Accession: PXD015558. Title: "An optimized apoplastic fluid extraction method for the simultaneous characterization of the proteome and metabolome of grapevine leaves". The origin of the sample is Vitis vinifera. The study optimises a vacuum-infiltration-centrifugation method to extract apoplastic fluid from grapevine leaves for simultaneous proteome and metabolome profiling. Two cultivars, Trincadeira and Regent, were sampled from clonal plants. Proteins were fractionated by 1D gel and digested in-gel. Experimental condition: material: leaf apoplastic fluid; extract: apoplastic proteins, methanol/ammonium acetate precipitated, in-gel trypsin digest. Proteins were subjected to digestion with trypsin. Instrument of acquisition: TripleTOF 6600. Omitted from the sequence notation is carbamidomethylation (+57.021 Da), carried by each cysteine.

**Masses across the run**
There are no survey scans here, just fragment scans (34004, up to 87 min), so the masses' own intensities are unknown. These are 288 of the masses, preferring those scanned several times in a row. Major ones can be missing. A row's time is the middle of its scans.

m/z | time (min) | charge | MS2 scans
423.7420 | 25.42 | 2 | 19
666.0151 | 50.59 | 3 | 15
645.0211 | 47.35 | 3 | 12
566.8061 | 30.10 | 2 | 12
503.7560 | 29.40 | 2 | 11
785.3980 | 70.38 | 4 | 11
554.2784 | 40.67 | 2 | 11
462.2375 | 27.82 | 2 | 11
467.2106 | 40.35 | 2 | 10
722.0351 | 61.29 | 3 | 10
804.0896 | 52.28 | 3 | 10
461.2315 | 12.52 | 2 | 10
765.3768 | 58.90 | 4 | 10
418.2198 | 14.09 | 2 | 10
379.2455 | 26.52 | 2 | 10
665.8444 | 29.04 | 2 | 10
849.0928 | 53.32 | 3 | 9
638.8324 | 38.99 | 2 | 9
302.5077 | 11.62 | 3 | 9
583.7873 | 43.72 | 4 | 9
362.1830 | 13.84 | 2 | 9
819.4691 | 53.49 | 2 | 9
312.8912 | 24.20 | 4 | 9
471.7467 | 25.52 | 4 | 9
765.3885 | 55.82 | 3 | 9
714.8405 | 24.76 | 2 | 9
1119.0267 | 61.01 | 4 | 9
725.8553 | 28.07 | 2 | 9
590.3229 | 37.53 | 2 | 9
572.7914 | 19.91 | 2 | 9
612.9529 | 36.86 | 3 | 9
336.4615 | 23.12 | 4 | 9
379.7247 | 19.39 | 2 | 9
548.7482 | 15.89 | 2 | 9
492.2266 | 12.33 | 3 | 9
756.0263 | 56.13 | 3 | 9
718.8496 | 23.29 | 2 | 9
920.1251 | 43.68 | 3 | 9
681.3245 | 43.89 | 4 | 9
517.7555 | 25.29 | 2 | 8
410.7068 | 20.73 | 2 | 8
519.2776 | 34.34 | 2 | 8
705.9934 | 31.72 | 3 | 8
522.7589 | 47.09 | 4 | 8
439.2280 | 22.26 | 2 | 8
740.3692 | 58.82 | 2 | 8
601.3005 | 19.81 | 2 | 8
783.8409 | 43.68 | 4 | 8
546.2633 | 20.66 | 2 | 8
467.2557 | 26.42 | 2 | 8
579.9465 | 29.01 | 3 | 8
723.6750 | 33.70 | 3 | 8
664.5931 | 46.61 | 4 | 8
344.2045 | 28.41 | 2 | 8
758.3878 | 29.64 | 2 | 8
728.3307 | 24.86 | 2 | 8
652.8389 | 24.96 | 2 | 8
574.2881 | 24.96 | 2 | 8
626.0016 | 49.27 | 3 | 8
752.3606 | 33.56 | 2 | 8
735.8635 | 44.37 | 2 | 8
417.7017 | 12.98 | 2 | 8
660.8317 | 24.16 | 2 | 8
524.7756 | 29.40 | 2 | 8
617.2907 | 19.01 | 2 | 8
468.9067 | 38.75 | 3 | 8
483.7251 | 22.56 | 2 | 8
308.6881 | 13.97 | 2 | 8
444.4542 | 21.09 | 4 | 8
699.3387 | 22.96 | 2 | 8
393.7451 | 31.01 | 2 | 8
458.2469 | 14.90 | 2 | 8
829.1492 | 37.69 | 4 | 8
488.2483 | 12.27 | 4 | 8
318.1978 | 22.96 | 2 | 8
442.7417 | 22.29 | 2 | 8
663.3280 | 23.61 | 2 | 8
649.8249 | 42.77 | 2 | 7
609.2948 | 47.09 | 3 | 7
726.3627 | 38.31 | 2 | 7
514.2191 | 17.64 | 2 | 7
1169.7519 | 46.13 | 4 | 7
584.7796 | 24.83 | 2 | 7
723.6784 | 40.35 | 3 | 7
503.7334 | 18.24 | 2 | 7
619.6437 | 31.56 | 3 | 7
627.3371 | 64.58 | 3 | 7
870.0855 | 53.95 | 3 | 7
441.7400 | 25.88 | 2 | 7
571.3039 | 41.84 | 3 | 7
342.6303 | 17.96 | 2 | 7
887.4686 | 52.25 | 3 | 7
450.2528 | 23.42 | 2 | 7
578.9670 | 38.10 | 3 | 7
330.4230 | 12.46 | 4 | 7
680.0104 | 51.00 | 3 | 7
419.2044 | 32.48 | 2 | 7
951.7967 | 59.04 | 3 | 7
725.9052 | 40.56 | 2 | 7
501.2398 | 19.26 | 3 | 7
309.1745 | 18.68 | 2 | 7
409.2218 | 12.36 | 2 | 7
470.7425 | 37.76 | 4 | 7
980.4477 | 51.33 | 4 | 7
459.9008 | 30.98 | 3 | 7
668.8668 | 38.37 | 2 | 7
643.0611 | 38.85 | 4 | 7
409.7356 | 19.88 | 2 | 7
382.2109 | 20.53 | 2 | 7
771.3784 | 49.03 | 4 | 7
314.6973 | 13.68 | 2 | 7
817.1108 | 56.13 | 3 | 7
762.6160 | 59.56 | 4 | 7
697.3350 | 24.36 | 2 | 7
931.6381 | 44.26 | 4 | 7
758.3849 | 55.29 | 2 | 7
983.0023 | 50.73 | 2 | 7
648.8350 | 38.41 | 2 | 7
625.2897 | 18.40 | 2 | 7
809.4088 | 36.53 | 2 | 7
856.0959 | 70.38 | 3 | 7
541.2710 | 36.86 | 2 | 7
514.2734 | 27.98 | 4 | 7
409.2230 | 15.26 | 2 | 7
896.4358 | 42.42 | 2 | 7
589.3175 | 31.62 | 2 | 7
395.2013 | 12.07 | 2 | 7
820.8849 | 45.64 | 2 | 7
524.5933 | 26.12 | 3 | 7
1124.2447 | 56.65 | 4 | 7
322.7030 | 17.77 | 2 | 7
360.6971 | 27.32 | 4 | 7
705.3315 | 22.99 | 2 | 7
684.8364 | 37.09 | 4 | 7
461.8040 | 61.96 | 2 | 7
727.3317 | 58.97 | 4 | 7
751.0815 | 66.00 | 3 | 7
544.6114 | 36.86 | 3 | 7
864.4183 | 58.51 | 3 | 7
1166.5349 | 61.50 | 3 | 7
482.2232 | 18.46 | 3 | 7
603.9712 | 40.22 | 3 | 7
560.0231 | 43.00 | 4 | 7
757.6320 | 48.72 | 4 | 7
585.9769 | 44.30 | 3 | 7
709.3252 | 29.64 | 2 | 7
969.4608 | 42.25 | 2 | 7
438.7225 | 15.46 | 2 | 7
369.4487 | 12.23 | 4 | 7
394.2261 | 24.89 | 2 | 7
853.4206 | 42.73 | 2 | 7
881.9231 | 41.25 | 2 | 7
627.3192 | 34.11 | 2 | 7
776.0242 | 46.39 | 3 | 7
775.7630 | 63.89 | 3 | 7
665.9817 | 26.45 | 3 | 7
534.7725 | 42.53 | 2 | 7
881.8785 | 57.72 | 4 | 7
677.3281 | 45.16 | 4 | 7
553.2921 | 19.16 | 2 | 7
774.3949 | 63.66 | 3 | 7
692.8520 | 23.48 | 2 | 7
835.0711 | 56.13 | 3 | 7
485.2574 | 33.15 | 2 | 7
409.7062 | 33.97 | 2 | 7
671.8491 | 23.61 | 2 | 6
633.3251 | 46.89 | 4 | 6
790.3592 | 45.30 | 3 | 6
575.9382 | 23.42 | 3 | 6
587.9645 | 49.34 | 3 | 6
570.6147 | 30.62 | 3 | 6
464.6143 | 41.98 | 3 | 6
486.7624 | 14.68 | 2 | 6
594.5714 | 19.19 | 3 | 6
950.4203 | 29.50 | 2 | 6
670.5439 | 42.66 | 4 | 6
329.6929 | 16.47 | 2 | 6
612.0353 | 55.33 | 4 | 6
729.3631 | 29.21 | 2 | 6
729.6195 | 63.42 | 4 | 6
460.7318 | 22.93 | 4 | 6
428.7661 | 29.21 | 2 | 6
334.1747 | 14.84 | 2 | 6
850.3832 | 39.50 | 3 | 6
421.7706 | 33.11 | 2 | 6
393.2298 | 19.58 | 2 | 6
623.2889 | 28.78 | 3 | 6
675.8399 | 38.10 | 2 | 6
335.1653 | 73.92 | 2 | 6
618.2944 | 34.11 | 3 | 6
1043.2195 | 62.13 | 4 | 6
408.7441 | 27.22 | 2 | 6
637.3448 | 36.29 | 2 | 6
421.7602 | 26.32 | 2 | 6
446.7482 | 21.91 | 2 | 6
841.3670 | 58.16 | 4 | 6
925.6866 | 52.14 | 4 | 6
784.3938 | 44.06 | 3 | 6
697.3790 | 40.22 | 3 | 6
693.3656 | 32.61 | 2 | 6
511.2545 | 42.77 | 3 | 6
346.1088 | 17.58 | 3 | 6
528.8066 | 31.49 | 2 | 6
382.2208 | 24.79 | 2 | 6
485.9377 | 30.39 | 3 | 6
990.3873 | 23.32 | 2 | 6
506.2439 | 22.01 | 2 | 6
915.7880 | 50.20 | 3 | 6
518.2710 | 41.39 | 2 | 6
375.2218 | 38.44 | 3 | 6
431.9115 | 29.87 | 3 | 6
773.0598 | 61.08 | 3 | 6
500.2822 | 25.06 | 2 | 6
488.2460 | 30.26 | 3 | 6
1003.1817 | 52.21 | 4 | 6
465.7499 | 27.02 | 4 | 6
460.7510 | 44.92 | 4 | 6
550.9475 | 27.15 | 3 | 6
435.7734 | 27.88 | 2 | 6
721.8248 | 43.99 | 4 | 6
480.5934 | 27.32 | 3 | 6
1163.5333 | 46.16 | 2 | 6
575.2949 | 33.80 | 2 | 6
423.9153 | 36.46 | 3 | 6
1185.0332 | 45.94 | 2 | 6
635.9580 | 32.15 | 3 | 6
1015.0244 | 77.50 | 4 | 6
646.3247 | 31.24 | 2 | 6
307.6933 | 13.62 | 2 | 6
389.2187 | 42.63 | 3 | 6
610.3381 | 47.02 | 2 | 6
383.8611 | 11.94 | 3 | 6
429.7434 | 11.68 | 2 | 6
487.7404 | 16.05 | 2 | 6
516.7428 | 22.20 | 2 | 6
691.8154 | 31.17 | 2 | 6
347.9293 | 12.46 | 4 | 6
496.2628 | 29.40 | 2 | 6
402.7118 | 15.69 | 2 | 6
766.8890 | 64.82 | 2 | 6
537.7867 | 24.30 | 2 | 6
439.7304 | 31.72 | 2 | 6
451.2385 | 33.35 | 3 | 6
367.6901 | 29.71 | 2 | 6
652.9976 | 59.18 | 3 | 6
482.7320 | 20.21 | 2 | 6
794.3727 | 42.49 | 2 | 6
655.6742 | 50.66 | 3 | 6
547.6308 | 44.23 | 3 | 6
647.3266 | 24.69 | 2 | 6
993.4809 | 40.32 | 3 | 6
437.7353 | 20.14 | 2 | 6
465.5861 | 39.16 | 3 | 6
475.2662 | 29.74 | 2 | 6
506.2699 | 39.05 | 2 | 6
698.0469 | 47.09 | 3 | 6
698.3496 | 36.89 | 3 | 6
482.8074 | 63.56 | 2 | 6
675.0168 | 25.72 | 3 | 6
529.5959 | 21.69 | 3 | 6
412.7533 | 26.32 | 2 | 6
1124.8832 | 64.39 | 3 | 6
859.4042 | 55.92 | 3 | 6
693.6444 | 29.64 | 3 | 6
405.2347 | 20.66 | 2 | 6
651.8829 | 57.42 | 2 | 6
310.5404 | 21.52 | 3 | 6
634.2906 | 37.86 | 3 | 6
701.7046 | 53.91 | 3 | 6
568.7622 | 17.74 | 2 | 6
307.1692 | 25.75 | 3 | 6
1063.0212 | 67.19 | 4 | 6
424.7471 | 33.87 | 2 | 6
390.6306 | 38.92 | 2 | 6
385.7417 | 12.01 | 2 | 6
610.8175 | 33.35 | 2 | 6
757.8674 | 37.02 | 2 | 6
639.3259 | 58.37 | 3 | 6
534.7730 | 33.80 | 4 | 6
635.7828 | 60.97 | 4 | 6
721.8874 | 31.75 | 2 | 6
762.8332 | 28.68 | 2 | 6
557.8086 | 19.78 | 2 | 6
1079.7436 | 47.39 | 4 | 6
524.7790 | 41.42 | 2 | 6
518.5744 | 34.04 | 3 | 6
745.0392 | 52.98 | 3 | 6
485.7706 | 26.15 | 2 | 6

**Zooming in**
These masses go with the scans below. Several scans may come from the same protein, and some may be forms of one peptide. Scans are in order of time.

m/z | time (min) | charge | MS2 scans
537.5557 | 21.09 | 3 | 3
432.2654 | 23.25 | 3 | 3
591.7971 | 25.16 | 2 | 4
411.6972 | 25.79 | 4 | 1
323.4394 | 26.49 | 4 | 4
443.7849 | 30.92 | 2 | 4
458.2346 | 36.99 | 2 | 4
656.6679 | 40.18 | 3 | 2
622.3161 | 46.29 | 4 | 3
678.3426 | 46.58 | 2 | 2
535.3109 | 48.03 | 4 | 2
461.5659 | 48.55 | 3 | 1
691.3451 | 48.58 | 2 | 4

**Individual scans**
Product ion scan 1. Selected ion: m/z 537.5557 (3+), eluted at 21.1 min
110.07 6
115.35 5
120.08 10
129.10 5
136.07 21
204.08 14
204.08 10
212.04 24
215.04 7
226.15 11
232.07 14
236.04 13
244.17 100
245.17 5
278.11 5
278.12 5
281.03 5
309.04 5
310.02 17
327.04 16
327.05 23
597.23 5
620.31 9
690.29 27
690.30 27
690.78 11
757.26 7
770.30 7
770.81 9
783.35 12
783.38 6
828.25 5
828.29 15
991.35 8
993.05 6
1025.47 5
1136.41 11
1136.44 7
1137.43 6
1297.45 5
Hits:
  ACCGHGGGAYNFDPK - 0.99
Source protein: GDSL esterase/lipase (VitviT2T_023811, A0ABY9DFP6)
Marked peaks: y(2) = 244.17, y(5) = 620.31, y(6) = 783.38, y(10) = 1025.47, y(13)++ = 690.30, y(14)++ = 770.30, b(2) = 232.07, b(8) = 757.26, b(9) = 828.29, b(10) = 991.35, y(1)-H2O = 129.10, a(2) = 204.08, internal YN = 278.12, Imm-H = 110.07, Imm-F = 120.08, Imm-Y = 136.07, y(2) iso1 = 245.17, y(14)++ iso1 = 770.81

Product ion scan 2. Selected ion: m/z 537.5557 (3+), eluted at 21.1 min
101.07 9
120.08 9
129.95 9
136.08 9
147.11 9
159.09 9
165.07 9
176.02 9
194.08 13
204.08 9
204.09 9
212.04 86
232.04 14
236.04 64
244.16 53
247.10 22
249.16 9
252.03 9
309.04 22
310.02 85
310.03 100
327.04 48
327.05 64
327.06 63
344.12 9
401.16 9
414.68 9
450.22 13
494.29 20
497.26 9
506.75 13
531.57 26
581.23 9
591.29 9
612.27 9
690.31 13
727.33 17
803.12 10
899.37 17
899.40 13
Hits:
  ACCGHGGGAYNFDPK - 0.60
Source protein: GDSL esterase/lipase (VitviT2T_023811, A0ABY9DFP6), if the peptide is right
Marked peaks: y(1) = 147.11, y(2) = 244.16, y(13)++ = 690.31, a(2) = 204.08, Imm-F = 120.08, Imm-Y = 136.08

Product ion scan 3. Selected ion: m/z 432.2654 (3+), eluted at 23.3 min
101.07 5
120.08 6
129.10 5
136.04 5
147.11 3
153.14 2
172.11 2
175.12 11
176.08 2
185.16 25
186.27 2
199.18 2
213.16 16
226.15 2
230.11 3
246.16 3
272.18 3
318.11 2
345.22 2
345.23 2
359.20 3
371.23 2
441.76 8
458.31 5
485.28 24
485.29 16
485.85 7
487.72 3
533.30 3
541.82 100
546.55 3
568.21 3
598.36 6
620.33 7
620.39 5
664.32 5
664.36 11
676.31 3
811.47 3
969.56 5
Hits:
  VLLSAGTGPKPVR - 0.99
Source protein: peptidylprolyl isomerase (VIT_03s0017g01060, G8HCT4)
Marked peaks: y(1) = 175.12, y(3) = 371.23, y(8) = 811.47, y(9)++ = 441.76, y(10) = 969.56, y(10)++ = 485.28, y(11)++ = 541.82, y(12)++ = 598.36, b(2) = 213.16, y(11)-NH3++ = 533.30, a(2) = 185.16, internal AGT = 230.11

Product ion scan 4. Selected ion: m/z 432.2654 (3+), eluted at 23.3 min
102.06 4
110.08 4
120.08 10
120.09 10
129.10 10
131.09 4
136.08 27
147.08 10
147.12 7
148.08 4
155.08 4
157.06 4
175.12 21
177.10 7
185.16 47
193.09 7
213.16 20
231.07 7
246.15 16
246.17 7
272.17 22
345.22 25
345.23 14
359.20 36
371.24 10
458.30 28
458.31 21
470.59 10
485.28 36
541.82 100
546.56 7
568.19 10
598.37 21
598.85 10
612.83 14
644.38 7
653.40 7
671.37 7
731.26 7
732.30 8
Same precursor as scan 3 and at about the same time. The peaks in common include that scan's b(2), y(1), y(10)++, y(11)++ and y(12)++.
Hits:
  VLLSAGTGPKPVR - 0.90
  VLLVRGMHGKGK - 0.05
The evidence is split between these peptides.
Source protein: peptidylprolyl isomerase (VIT_03s0017g01060, G8HCT4)
Marked peaks (first sequence): y(1) = 175.12, y(3) = 371.24, y(6) = 653.40, y(10)++ = 485.28, y(11)++ = 541.82, y(12)++ = 598.37, b(2) = 213.16, a(2) = 185.16, internal GP = 155.08

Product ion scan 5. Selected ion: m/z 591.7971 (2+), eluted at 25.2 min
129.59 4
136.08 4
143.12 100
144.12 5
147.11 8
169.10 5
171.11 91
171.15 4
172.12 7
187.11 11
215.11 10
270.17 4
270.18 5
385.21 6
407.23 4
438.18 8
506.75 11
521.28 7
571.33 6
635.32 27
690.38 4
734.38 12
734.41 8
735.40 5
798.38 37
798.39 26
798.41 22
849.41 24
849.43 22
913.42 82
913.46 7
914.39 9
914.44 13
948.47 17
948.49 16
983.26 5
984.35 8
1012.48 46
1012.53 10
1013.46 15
Hits:
  AVVDYNNM[+15.9949]LK - 0.99
Source protein: GDSL esterase/lipase (VitviT2T_023811, A0ABY9DFP6)
Marked peaks: y(1) = 147.11, y(3) = 407.23, y(4) = 521.28, y(5) = 635.32, y(6) = 798.38, y(7) = 913.42, y(8) = 1012.48, y(8)++ = 506.75, b(2) = 171.11, b(3) = 270.18, b(4) = 385.21, y(5)-CH4SO = 571.33, y(6)-CH4SO = 734.38, y(7)-CH4SO = 849.41, y(8)-CH4SO = 948.49, a(2) = 143.12, internal VD-CO = 187.11, internal VD = 215.11, Imm-Y = 136.08, a(2) iso1 = 144.12, b(2) iso1 = 172.12

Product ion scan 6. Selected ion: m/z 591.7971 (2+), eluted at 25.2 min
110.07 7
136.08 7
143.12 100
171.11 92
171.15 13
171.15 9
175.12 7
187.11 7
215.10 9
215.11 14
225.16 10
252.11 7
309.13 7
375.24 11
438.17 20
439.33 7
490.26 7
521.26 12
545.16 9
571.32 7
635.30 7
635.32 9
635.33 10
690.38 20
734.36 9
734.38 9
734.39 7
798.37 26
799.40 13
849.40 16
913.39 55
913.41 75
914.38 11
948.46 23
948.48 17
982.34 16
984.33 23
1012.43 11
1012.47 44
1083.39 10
The same precursor as scan 5 and at about the same time. The peaks in common include that scan's b(2), y(4), y(5), y(6), y(7) and y(8).
Hits:
  AVVDYNNM[+15.9949]LK - 0.99
Source protein: GDSL esterase/lipase (VitviT2T_023811, A0ABY9DFP6)
Marked peaks: y(4) = 521.26, y(5) = 635.32, y(6) = 798.37, y(7) = 913.41, y(8) = 1012.47, b(2) = 171.11, y(5)-CH4SO = 571.32, y(6)-CH4SO = 734.38, y(7)-CH4SO = 849.40, y(8)-CH4SO = 948.48, a(2) = 143.12, internal VD-CO = 187.11, internal VD = 215.10, Imm-Y = 136.08
Probably co-isolated: HNGEPCDGDVVTDVTR [z=3] - y(1) = 175.12, b(2) = 252.11, b(3) = 309.13, y(3) = 375.24, b(4) = 438.17, y(4) = 490.26, y(6) = 690.38, b(9) = 982.34

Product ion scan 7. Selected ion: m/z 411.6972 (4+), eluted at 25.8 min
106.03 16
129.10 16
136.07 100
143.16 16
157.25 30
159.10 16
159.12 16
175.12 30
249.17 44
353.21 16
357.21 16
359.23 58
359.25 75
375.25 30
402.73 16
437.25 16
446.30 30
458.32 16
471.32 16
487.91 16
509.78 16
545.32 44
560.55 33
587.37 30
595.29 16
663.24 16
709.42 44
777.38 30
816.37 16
Hits: unknown

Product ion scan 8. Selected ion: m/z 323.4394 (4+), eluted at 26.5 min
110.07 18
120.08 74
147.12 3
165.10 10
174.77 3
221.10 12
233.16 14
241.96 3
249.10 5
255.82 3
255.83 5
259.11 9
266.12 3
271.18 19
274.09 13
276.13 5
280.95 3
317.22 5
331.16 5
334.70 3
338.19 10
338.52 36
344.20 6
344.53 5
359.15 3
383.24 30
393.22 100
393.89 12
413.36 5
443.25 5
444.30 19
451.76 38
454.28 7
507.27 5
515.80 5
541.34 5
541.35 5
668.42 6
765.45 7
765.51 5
Hits:
  LFQHPTLHGLK - 0.99
Source protein: GDSL esterase/lipase (VitviT2T_023811, A0ABY9DFP6)
Marked peaks: y(1) = 147.12, y(3) = 317.22, y(4) = 454.28, y(6) = 668.42, y(6)++ = 334.70, y(7) = 765.45, y(7)++ = 383.24, y(7)+++ = 255.82, y(8)++ = 451.76, y(9)++ = 515.80, y(9)+++ = 344.20, y(10)+++ = 393.22, b(9)+++ = 344.53, y(8)-NH3++ = 443.25, b(9)-H2O++ = 507.27, internal QH = 266.12, internal FQ = 276.13, Imm-H = 110.07, Imm-F = 120.08

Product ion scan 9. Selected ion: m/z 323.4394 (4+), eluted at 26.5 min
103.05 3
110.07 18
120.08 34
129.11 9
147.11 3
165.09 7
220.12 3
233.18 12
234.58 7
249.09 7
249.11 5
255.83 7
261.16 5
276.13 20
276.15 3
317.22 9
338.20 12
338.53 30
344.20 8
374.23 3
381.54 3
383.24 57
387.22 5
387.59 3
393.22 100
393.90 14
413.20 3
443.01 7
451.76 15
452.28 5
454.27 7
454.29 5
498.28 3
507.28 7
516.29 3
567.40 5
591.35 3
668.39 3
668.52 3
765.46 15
The same precursor as scan 8 and at about the same time. Shared peaks include that scan's y(3), y(4), y(7), y(7)++, y(7)+++, y(8)++, y(9)+++ and y(10)+++.
Hits:
  LFQHPTLHGLK - 0.99
Source protein: GDSL esterase/lipase (VitviT2T_023811, A0ABY9DFP6)
Marked peaks: y(1) = 147.11, y(3) = 317.22, y(4) = 454.29, y(6) = 668.39, y(7) = 765.46, y(7)++ = 383.24, y(7)+++ = 255.83, y(8)++ = 451.76, y(9)+++ = 344.20, y(10)+++ = 393.22, b(2) = 261.16, b(9)++ = 516.29, y(7)-H2O++ = 374.23, b(9)-H2O++ = 507.28, internal FQ = 276.13, internal FQH = 413.20, Imm-H = 110.07, Imm-F = 120.08

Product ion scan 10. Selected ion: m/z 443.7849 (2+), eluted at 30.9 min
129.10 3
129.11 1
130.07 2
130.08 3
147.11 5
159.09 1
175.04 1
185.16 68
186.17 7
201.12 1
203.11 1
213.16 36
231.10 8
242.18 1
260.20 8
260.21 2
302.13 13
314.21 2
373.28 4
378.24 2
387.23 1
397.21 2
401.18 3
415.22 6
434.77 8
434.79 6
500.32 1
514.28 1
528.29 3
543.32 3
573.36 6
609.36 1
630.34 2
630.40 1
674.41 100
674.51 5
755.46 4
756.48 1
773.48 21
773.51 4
Hits:
  IVTEAILK - 0.99
Source protein: GDSL esterase/lipase (VitviT2T_023811, A0ABY9DFP6)
Marked peaks: y(1) = 147.11, y(2) = 260.20, y(3) = 373.28, y(5) = 573.36, y(6) = 674.41, y(7) = 773.48, y(7)++ = 387.23, b(2) = 213.16, b(5) = 514.28, y(1)-H2O = 129.10, y(1)-NH3 = 130.08, y(2)-H2O = 242.18, y(7)-H2O = 755.46, y(7)-H2O++ = 378.24, b(6)-H2O = 609.36, a(2) = 185.16, precursor-H2O++ = 434.77, internal VT = 201.12, internal TE = 231.10, internal TEA = 302.13, internal TEAI = 415.22, a(2) iso1 = 186.17

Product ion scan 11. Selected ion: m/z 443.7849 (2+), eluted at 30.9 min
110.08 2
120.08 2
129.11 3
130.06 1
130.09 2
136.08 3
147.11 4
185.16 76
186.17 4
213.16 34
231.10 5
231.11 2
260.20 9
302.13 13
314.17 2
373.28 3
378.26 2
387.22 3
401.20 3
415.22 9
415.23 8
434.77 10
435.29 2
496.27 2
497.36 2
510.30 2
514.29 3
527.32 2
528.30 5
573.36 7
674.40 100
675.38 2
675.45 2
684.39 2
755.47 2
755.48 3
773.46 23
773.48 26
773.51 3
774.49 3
The same precursor as scan 10 and at about the same time. Shared peaks include scan 10's b(2), b(5), y(1), y(2), y(3), y(5), y(6) and y(7).
Hits:
  IVTEAILK - 0.99
Source protein: GDSL esterase/lipase (VitviT2T_023811, A0ABY9DFP6)
Marked peaks: y(1) = 147.11, y(2) = 260.20, y(3) = 373.28, y(5) = 573.36, y(6) = 674.40, y(7) = 773.48, b(2) = 213.16, b(5) = 514.29, y(7)-H2O = 755.47, b(5)-H2O = 496.27, a(2) = 185.16, precursor-H2O++ = 434.77, internal TE = 231.10, internal TEA = 302.13, internal EAI = 314.17, internal VTEA = 401.20, internal TEAI = 415.22, a(2) iso1 = 186.17, y(7) iso1 = 774.49

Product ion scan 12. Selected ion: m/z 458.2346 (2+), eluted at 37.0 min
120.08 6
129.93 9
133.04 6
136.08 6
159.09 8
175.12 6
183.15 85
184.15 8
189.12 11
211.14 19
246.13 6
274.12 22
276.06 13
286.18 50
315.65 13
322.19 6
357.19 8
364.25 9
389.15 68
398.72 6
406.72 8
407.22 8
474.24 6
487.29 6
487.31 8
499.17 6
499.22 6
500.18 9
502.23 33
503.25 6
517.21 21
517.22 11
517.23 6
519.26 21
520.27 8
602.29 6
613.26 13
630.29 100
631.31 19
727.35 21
Hits:
  LCDLQPIG - 0.99
Source protein: GDSL esterase/lipase (VitviT2T_023811, A0ABY9DFP6)
Marked peaks: y(2) = 189.12, y(3) = 286.18, b(2) = 274.12, b(3) = 389.15, b(4) = 502.23, b(5) = 630.29, b(6) = 727.35, b(5)-NH3 = 613.26, a(2) = 246.13, a(4) = 474.24, internal PI-CO = 183.15, internal PI = 211.14, internal CD = 276.06, internal CDLQ = 517.21, Imm-C(cam) = 133.04

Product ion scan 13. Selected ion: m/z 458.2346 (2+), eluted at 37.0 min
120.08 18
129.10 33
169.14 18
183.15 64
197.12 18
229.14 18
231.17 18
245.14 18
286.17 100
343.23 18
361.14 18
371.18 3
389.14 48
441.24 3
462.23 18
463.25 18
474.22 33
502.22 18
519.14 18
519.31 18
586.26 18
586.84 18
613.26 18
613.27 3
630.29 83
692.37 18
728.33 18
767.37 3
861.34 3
The same precursor as scan 12 and at about the same time. The peaks in common include scan 12's b(3), b(4), b(5) and y(3).
Hits:
  LCDLQPIG - 0.90
Source protein: GDSL esterase/lipase (VitviT2T_023811, A0ABY9DFP6)
Marked peaks: y(3) = 286.17, b(3) = 389.14, b(4) = 502.22, b(5) = 630.29, b(5)-NH3 = 613.27

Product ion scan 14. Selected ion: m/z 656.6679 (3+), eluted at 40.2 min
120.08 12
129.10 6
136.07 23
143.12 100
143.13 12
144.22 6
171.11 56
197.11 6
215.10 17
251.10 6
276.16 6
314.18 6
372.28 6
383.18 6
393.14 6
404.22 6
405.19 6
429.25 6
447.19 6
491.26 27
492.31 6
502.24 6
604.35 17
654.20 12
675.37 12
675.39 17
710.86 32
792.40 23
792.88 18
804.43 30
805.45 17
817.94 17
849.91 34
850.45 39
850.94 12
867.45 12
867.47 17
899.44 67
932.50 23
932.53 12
Against scan 5, this peptide measures about 785.40 Da heavier. Shared peaks include scan 5's b(2). Moved by the same mass, divided by the ion's charge: that scan's y(1) to 932.50 (y(8) here), y(8)++ to 899.44 (y(15)++ here).
Hits:
  AVVDYNNM[+15.9949]LKEALSQTR - 0.99
Source protein: GDSL esterase/lipase (VitviT2T_023811, A0ABY9DFP6)
Marked peaks: y(2) = 276.16, y(3) = 404.22, y(4) = 491.26, y(5) = 604.35, y(6) = 675.37, y(7) = 804.43, y(8) = 932.50, y(12)++ = 710.86, y(13)++ = 792.40, y(14)++ = 849.91, y(15)++ = 899.44, b(2) = 171.11, y(15)-CH4SO++ = 867.45, a(2) = 143.12, internal VD = 215.10, internal DYN = 393.14, Imm-Y = 136.07, y(13)++ iso1 = 792.88

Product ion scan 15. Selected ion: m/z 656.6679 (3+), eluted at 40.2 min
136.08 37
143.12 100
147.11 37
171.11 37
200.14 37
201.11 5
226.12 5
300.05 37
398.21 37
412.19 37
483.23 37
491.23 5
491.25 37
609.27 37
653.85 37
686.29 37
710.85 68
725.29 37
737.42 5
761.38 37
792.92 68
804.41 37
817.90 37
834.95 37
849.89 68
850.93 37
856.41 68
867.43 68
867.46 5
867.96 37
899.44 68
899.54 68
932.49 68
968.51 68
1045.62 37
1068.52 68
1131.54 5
The same precursor as scan 14 and at about the same time. The peaks in common include that scan's b(2), y(4), y(8), y(12)++, y(14)++ and y(15)++.
Hits:
  AVVDYNNM[+15.9949]LKEALSQTR - 0.99
Source protein: GDSL esterase/lipase (VitviT2T_023811, A0ABY9DFP6)
Marked peaks: y(4) = 491.25, y(7) = 804.41, y(8) = 932.49, y(11)++ = 653.85, y(12)++ = 710.85, y(14)++ = 849.89, y(15)++ = 899.44, b(2) = 171.11, y(14)-CH4SO++ = 817.90, y(15)-CH4SO++ = 867.43, a(2) = 143.12, Imm-Y = 136.08

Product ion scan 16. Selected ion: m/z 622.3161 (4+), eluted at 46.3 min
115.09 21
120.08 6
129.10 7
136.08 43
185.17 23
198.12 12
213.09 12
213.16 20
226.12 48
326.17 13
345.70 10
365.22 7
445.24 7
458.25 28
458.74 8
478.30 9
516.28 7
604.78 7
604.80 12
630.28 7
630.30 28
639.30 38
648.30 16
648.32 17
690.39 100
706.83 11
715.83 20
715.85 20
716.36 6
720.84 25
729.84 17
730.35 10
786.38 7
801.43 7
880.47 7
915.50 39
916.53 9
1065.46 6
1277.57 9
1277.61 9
Hits:
  VLVDEHHFSGSSYLPQPDIFAK - 0.90
Source protein: GDSL esterase/lipase (VitviT2T_023811, A0ABY9DFP6)
Marked peaks: y(3) = 365.22, y(4) = 478.30, y(6) = 690.39, y(6)++ = 345.70, y(8) = 915.50, y(8)++ = 458.25, b(2) = 213.16, b(11)++ = 604.78, b(12)++ = 648.30, b(13)++ = 729.84, b(14)++ = 786.38, y(1)-H2O = 129.10, y(7)-NH3 = 801.43, b(12)-H2O = 1277.57, b(12)-H2O++ = 639.30, b(13)-H2O++ = 720.84, a(2) = 185.17, internal PQ-CO = 198.12, internal PD = 213.09, internal PQ = 226.12, internal PDI = 326.17, Imm-F = 120.08, Imm-Y = 136.08, b(13)++ iso1 = 730.35

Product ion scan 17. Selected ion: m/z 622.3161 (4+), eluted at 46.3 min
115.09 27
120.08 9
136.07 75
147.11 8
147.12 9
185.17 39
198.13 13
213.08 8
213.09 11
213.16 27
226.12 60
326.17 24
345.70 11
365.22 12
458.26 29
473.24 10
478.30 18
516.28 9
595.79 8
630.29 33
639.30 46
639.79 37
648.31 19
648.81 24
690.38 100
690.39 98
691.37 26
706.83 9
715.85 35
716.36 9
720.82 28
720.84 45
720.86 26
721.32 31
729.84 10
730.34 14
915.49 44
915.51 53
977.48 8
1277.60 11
Same precursor as scan 16 and at about the same time. Recurring here: that scan's b(12)++, b(13)++, y(3), y(4), y(6), y(6)++, y(8) and y(8)++.
Hits:
  VLVDEHHFSGSSYLPQPDIFAK - 0.90
Source protein: GDSL esterase/lipase (VitviT2T_023811, A0ABY9DFP6)
Marked peaks: y(1) = 147.11, y(3) = 365.22, y(4) = 478.30, y(6) = 690.38, y(6)++ = 345.70, y(8) = 915.49, y(8)++ = 458.26, b(2) = 213.16, b(8) = 977.48, b(12)++ = 648.31, b(13)++ = 729.84, b(11)-H2O++ = 595.79, b(12)-H2O = 1277.60, b(12)-H2O++ = 639.30, b(13)-H2O++ = 720.82, a(2) = 185.17, internal PQ-CO = 198.13, internal PD = 213.09, internal PQ = 226.12, internal PDI = 326.17, internal PDIF = 473.24, Imm-F = 120.08, Imm-Y = 136.07, b(12)++ iso1 = 648.81, b(13)-H2O++ iso1 = 721.32, b(13)++ iso1 = 730.34

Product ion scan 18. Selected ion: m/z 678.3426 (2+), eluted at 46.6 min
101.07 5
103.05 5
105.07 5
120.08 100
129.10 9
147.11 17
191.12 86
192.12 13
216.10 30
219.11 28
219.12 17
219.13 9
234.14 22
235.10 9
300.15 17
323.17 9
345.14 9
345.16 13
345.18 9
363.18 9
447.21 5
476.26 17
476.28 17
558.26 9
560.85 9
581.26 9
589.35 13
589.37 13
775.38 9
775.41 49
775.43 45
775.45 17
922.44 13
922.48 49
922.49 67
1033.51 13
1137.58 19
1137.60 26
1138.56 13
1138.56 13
Hits:
  AFSQFGEILESK - 0.99
Source protein: Glycine-rich RNA-binding protein GRP1A (GRP1_1, A0A438C0X4)
Marked peaks: y(1) = 147.11, y(2) = 234.14, y(3) = 363.18, y(4) = 476.28, y(5) = 589.35, y(7) = 775.43, y(8) = 922.49, y(10) = 1137.58, b(2) = 219.12, b(5) = 581.26, y(1)-H2O = 129.10, y(3)-H2O = 345.18, y(9)-NH3 = 1033.51, a(2) = 191.12, internal GEI = 300.15, Imm-Q = 101.07, Imm-F = 120.08, a(2) iso1 = 192.12, y(10) iso1 = 1138.56

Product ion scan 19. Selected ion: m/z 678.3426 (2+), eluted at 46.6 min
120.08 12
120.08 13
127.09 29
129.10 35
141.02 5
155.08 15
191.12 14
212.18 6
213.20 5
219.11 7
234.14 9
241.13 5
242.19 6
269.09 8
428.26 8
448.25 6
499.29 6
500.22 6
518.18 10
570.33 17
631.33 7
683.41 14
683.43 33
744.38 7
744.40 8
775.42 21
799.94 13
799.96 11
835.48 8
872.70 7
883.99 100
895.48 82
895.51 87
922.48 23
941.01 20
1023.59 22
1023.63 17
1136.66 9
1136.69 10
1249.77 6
Same precursor as scan 18 and at about the same time. The peaks in common include that scan's b(2), y(2), y(7) and y(8).
Hits:
  AFSQFGEILESK - 0.90
Source protein: Glycine-rich RNA-binding protein GRP1A (GRP1_1, A0A438C0X4)
Marked peaks: y(2) = 234.14, y(7) = 775.42, y(8) = 922.48, b(2) = 219.11, y(1)-H2O = 129.10, a(2) = 191.12, Imm-F = 120.08
Probably co-isolated: GPNPASFDLLKPDIAAPGVR [z=3] - b(2) = 155.08, y(4) = 428.26, y(5) = 499.29, y(6) = 570.33, y(7) = 683.41, y(9) = 895.51, y(10) = 1023.59, y(11) = 1136.69, y(12) = 1249.77

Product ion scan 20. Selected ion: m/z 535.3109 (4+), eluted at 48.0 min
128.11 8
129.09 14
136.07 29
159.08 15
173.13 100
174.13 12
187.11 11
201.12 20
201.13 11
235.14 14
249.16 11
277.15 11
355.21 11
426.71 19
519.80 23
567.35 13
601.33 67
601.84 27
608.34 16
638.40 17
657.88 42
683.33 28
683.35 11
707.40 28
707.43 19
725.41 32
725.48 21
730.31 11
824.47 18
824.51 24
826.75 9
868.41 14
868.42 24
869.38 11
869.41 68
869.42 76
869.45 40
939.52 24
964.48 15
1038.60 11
Hits:
  KLLPDASVIYVNTHDVLLK - 0.90
Source protein: GDSL esterase/lipase (VitviT2T_023811, A0ABY9DFP6)
Marked peaks: y(8) = 939.52, y(9) = 1038.60, y(9)++ = 519.80, y(10)++ = 601.33, y(11)++ = 657.88, y(12)++ = 707.40, b(5) = 567.35, b(6) = 638.40, b(7) = 725.41, b(8) = 824.47, Imm-Y = 136.07, y(10)++ iso1 = 601.84

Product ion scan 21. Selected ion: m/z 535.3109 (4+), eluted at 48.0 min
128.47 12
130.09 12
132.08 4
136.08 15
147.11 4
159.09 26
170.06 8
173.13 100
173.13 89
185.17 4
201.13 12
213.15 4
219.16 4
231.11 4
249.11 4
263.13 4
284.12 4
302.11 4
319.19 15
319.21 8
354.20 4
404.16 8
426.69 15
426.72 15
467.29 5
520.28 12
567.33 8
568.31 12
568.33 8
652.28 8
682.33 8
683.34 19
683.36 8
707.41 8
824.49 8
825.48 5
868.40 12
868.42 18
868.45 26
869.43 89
Hits:
  KLLPDASVIYVNTHDVLLK - 0.60
Source protein: GDSL esterase/lipase (VitviT2T_023811, A0ABY9DFP6), if the peptide is right
Marked peaks: y(1) = 147.11, y(7) = 825.48, y(12)++ = 707.41, b(8) = 824.49, y(1)-NH3 = 130.09, b(7)-H2O++ = 354.20, Imm-Y = 136.08

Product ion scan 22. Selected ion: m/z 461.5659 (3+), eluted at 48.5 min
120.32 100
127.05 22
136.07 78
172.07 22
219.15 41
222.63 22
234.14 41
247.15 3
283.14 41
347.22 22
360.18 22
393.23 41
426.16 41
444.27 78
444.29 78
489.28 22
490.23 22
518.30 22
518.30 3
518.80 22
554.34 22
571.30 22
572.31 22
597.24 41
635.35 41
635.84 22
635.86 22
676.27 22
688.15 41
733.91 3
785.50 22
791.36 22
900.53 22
Hits:
  GNYFDPPFPISK picked at isotope +1 - 0.99
Source protein: GDSL esterase/lipase (VitviT2T_023811, A0ABY9DFP6)
Marked peaks: y(2) = 234.14, y(3) = 347.22, y(4) = 444.29, y(7)++ = 393.23, b(2) = 172.07, b(5) = 597.24, b(7) = 791.36, b(6)-H2O = 676.27, internal YFD = 426.16, Imm-Y = 136.07

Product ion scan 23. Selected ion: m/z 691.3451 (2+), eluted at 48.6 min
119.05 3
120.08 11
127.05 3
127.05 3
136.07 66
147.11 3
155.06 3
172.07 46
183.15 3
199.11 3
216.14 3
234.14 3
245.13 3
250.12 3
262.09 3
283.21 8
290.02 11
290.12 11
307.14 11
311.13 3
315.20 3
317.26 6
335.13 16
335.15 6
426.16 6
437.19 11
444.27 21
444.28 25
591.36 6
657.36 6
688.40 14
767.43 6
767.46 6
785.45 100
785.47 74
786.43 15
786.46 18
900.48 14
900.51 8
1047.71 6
Hits:
  GNYFDPPFPISK - 0.99
Source protein: GDSL esterase/lipase (VitviT2T_023811, A0ABY9DFP6)
Marked peaks: y(1) = 147.11, y(2) = 234.14, y(4) = 444.28, y(5) = 591.36, y(6) = 688.40, y(7) = 785.45, y(8) = 900.48, b(2) = 172.07, b(3) = 335.13, y(2)-H2O = 216.14, y(7)-H2O = 767.43, a(3) = 307.14, internal PF = 245.13, internal YFD = 426.16, Imm-F = 120.08, Imm-Y = 136.07, y(7) iso1 = 786.46

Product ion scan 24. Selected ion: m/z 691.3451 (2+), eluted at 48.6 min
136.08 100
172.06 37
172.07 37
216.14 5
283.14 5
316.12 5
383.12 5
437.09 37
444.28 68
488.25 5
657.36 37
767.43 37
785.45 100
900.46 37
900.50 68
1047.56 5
The same precursor as scan 23 and at about the same time. The peaks in common include that scan's b(2), y(4), y(7) and y(8).
Hits:
  GNYFDPPFPISK - 0.90
Source protein: GDSL esterase/lipase (VitviT2T_023811, A0ABY9DFP6)
Marked peaks: y(4) = 444.28, y(7) = 785.45, y(8) = 900.50, y(9) = 1047.56, b(2) = 172.07, y(2)-H2O = 216.14, y(7)-H2O = 767.43, Imm-Y = 136.08

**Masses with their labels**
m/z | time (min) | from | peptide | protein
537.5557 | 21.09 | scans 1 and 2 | ACCGHGGGAYNFDPK | GDSL esterase/lipase (A0ABY9DFP6)
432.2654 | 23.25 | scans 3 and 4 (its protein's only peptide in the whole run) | VLLSAGTGPKPVR | peptidylprolyl isomerase (G8HCT4) (rests on one peptide)
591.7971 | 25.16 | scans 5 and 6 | AVVDYNNM[+15.9949]LK | GDSL esterase/lipase (A0ABY9DFP6)
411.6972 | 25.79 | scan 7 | unassigned | -
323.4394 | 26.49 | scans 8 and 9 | LFQHPTLHGLK | GDSL esterase/lipase (A0ABY9DFP6)
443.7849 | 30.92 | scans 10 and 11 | IVTEAILK | GDSL esterase/lipase (A0ABY9DFP6)
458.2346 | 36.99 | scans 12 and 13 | LCDLQPIG | GDSL esterase/lipase (A0ABY9DFP6)
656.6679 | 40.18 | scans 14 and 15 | AVVDYNNM[+15.9949]LKEALSQTR | GDSL esterase/lipase (A0ABY9DFP6)
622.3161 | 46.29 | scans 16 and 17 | VLVDEHHFSGSSYLPQPDIFAK | GDSL esterase/lipase (A0ABY9DFP6)
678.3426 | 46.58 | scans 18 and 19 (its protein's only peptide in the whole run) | AFSQFGEILESK | Glycine-rich RNA-binding protein GRP1A (A0A438C0X4) (rests on one peptide)
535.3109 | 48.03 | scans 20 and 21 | KLLPDASVIYVNTHDVLLK | GDSL esterase/lipase (A0ABY9DFP6)
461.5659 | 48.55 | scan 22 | GNYFDPPFPISK picked at isotope +1 | GDSL esterase/lipase (A0ABY9DFP6)
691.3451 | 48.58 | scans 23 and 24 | GNYFDPPFPISK | GDSL esterase/lipase (A0ABY9DFP6)

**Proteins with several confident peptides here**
- Scans 1, 5, 6, 8, 9, 10, 11, 12, 13, 14, 15, 16, 17, 20, 22, 23 and 24: 9 peptides of GDSL esterase/lipase (VitviT2T_023811, A0ABY9DFP6). These scans cover residues 143-164, 251-297, 302-316 and 356-383 of its 383 residues. Scans 2 and 21 may belong here too.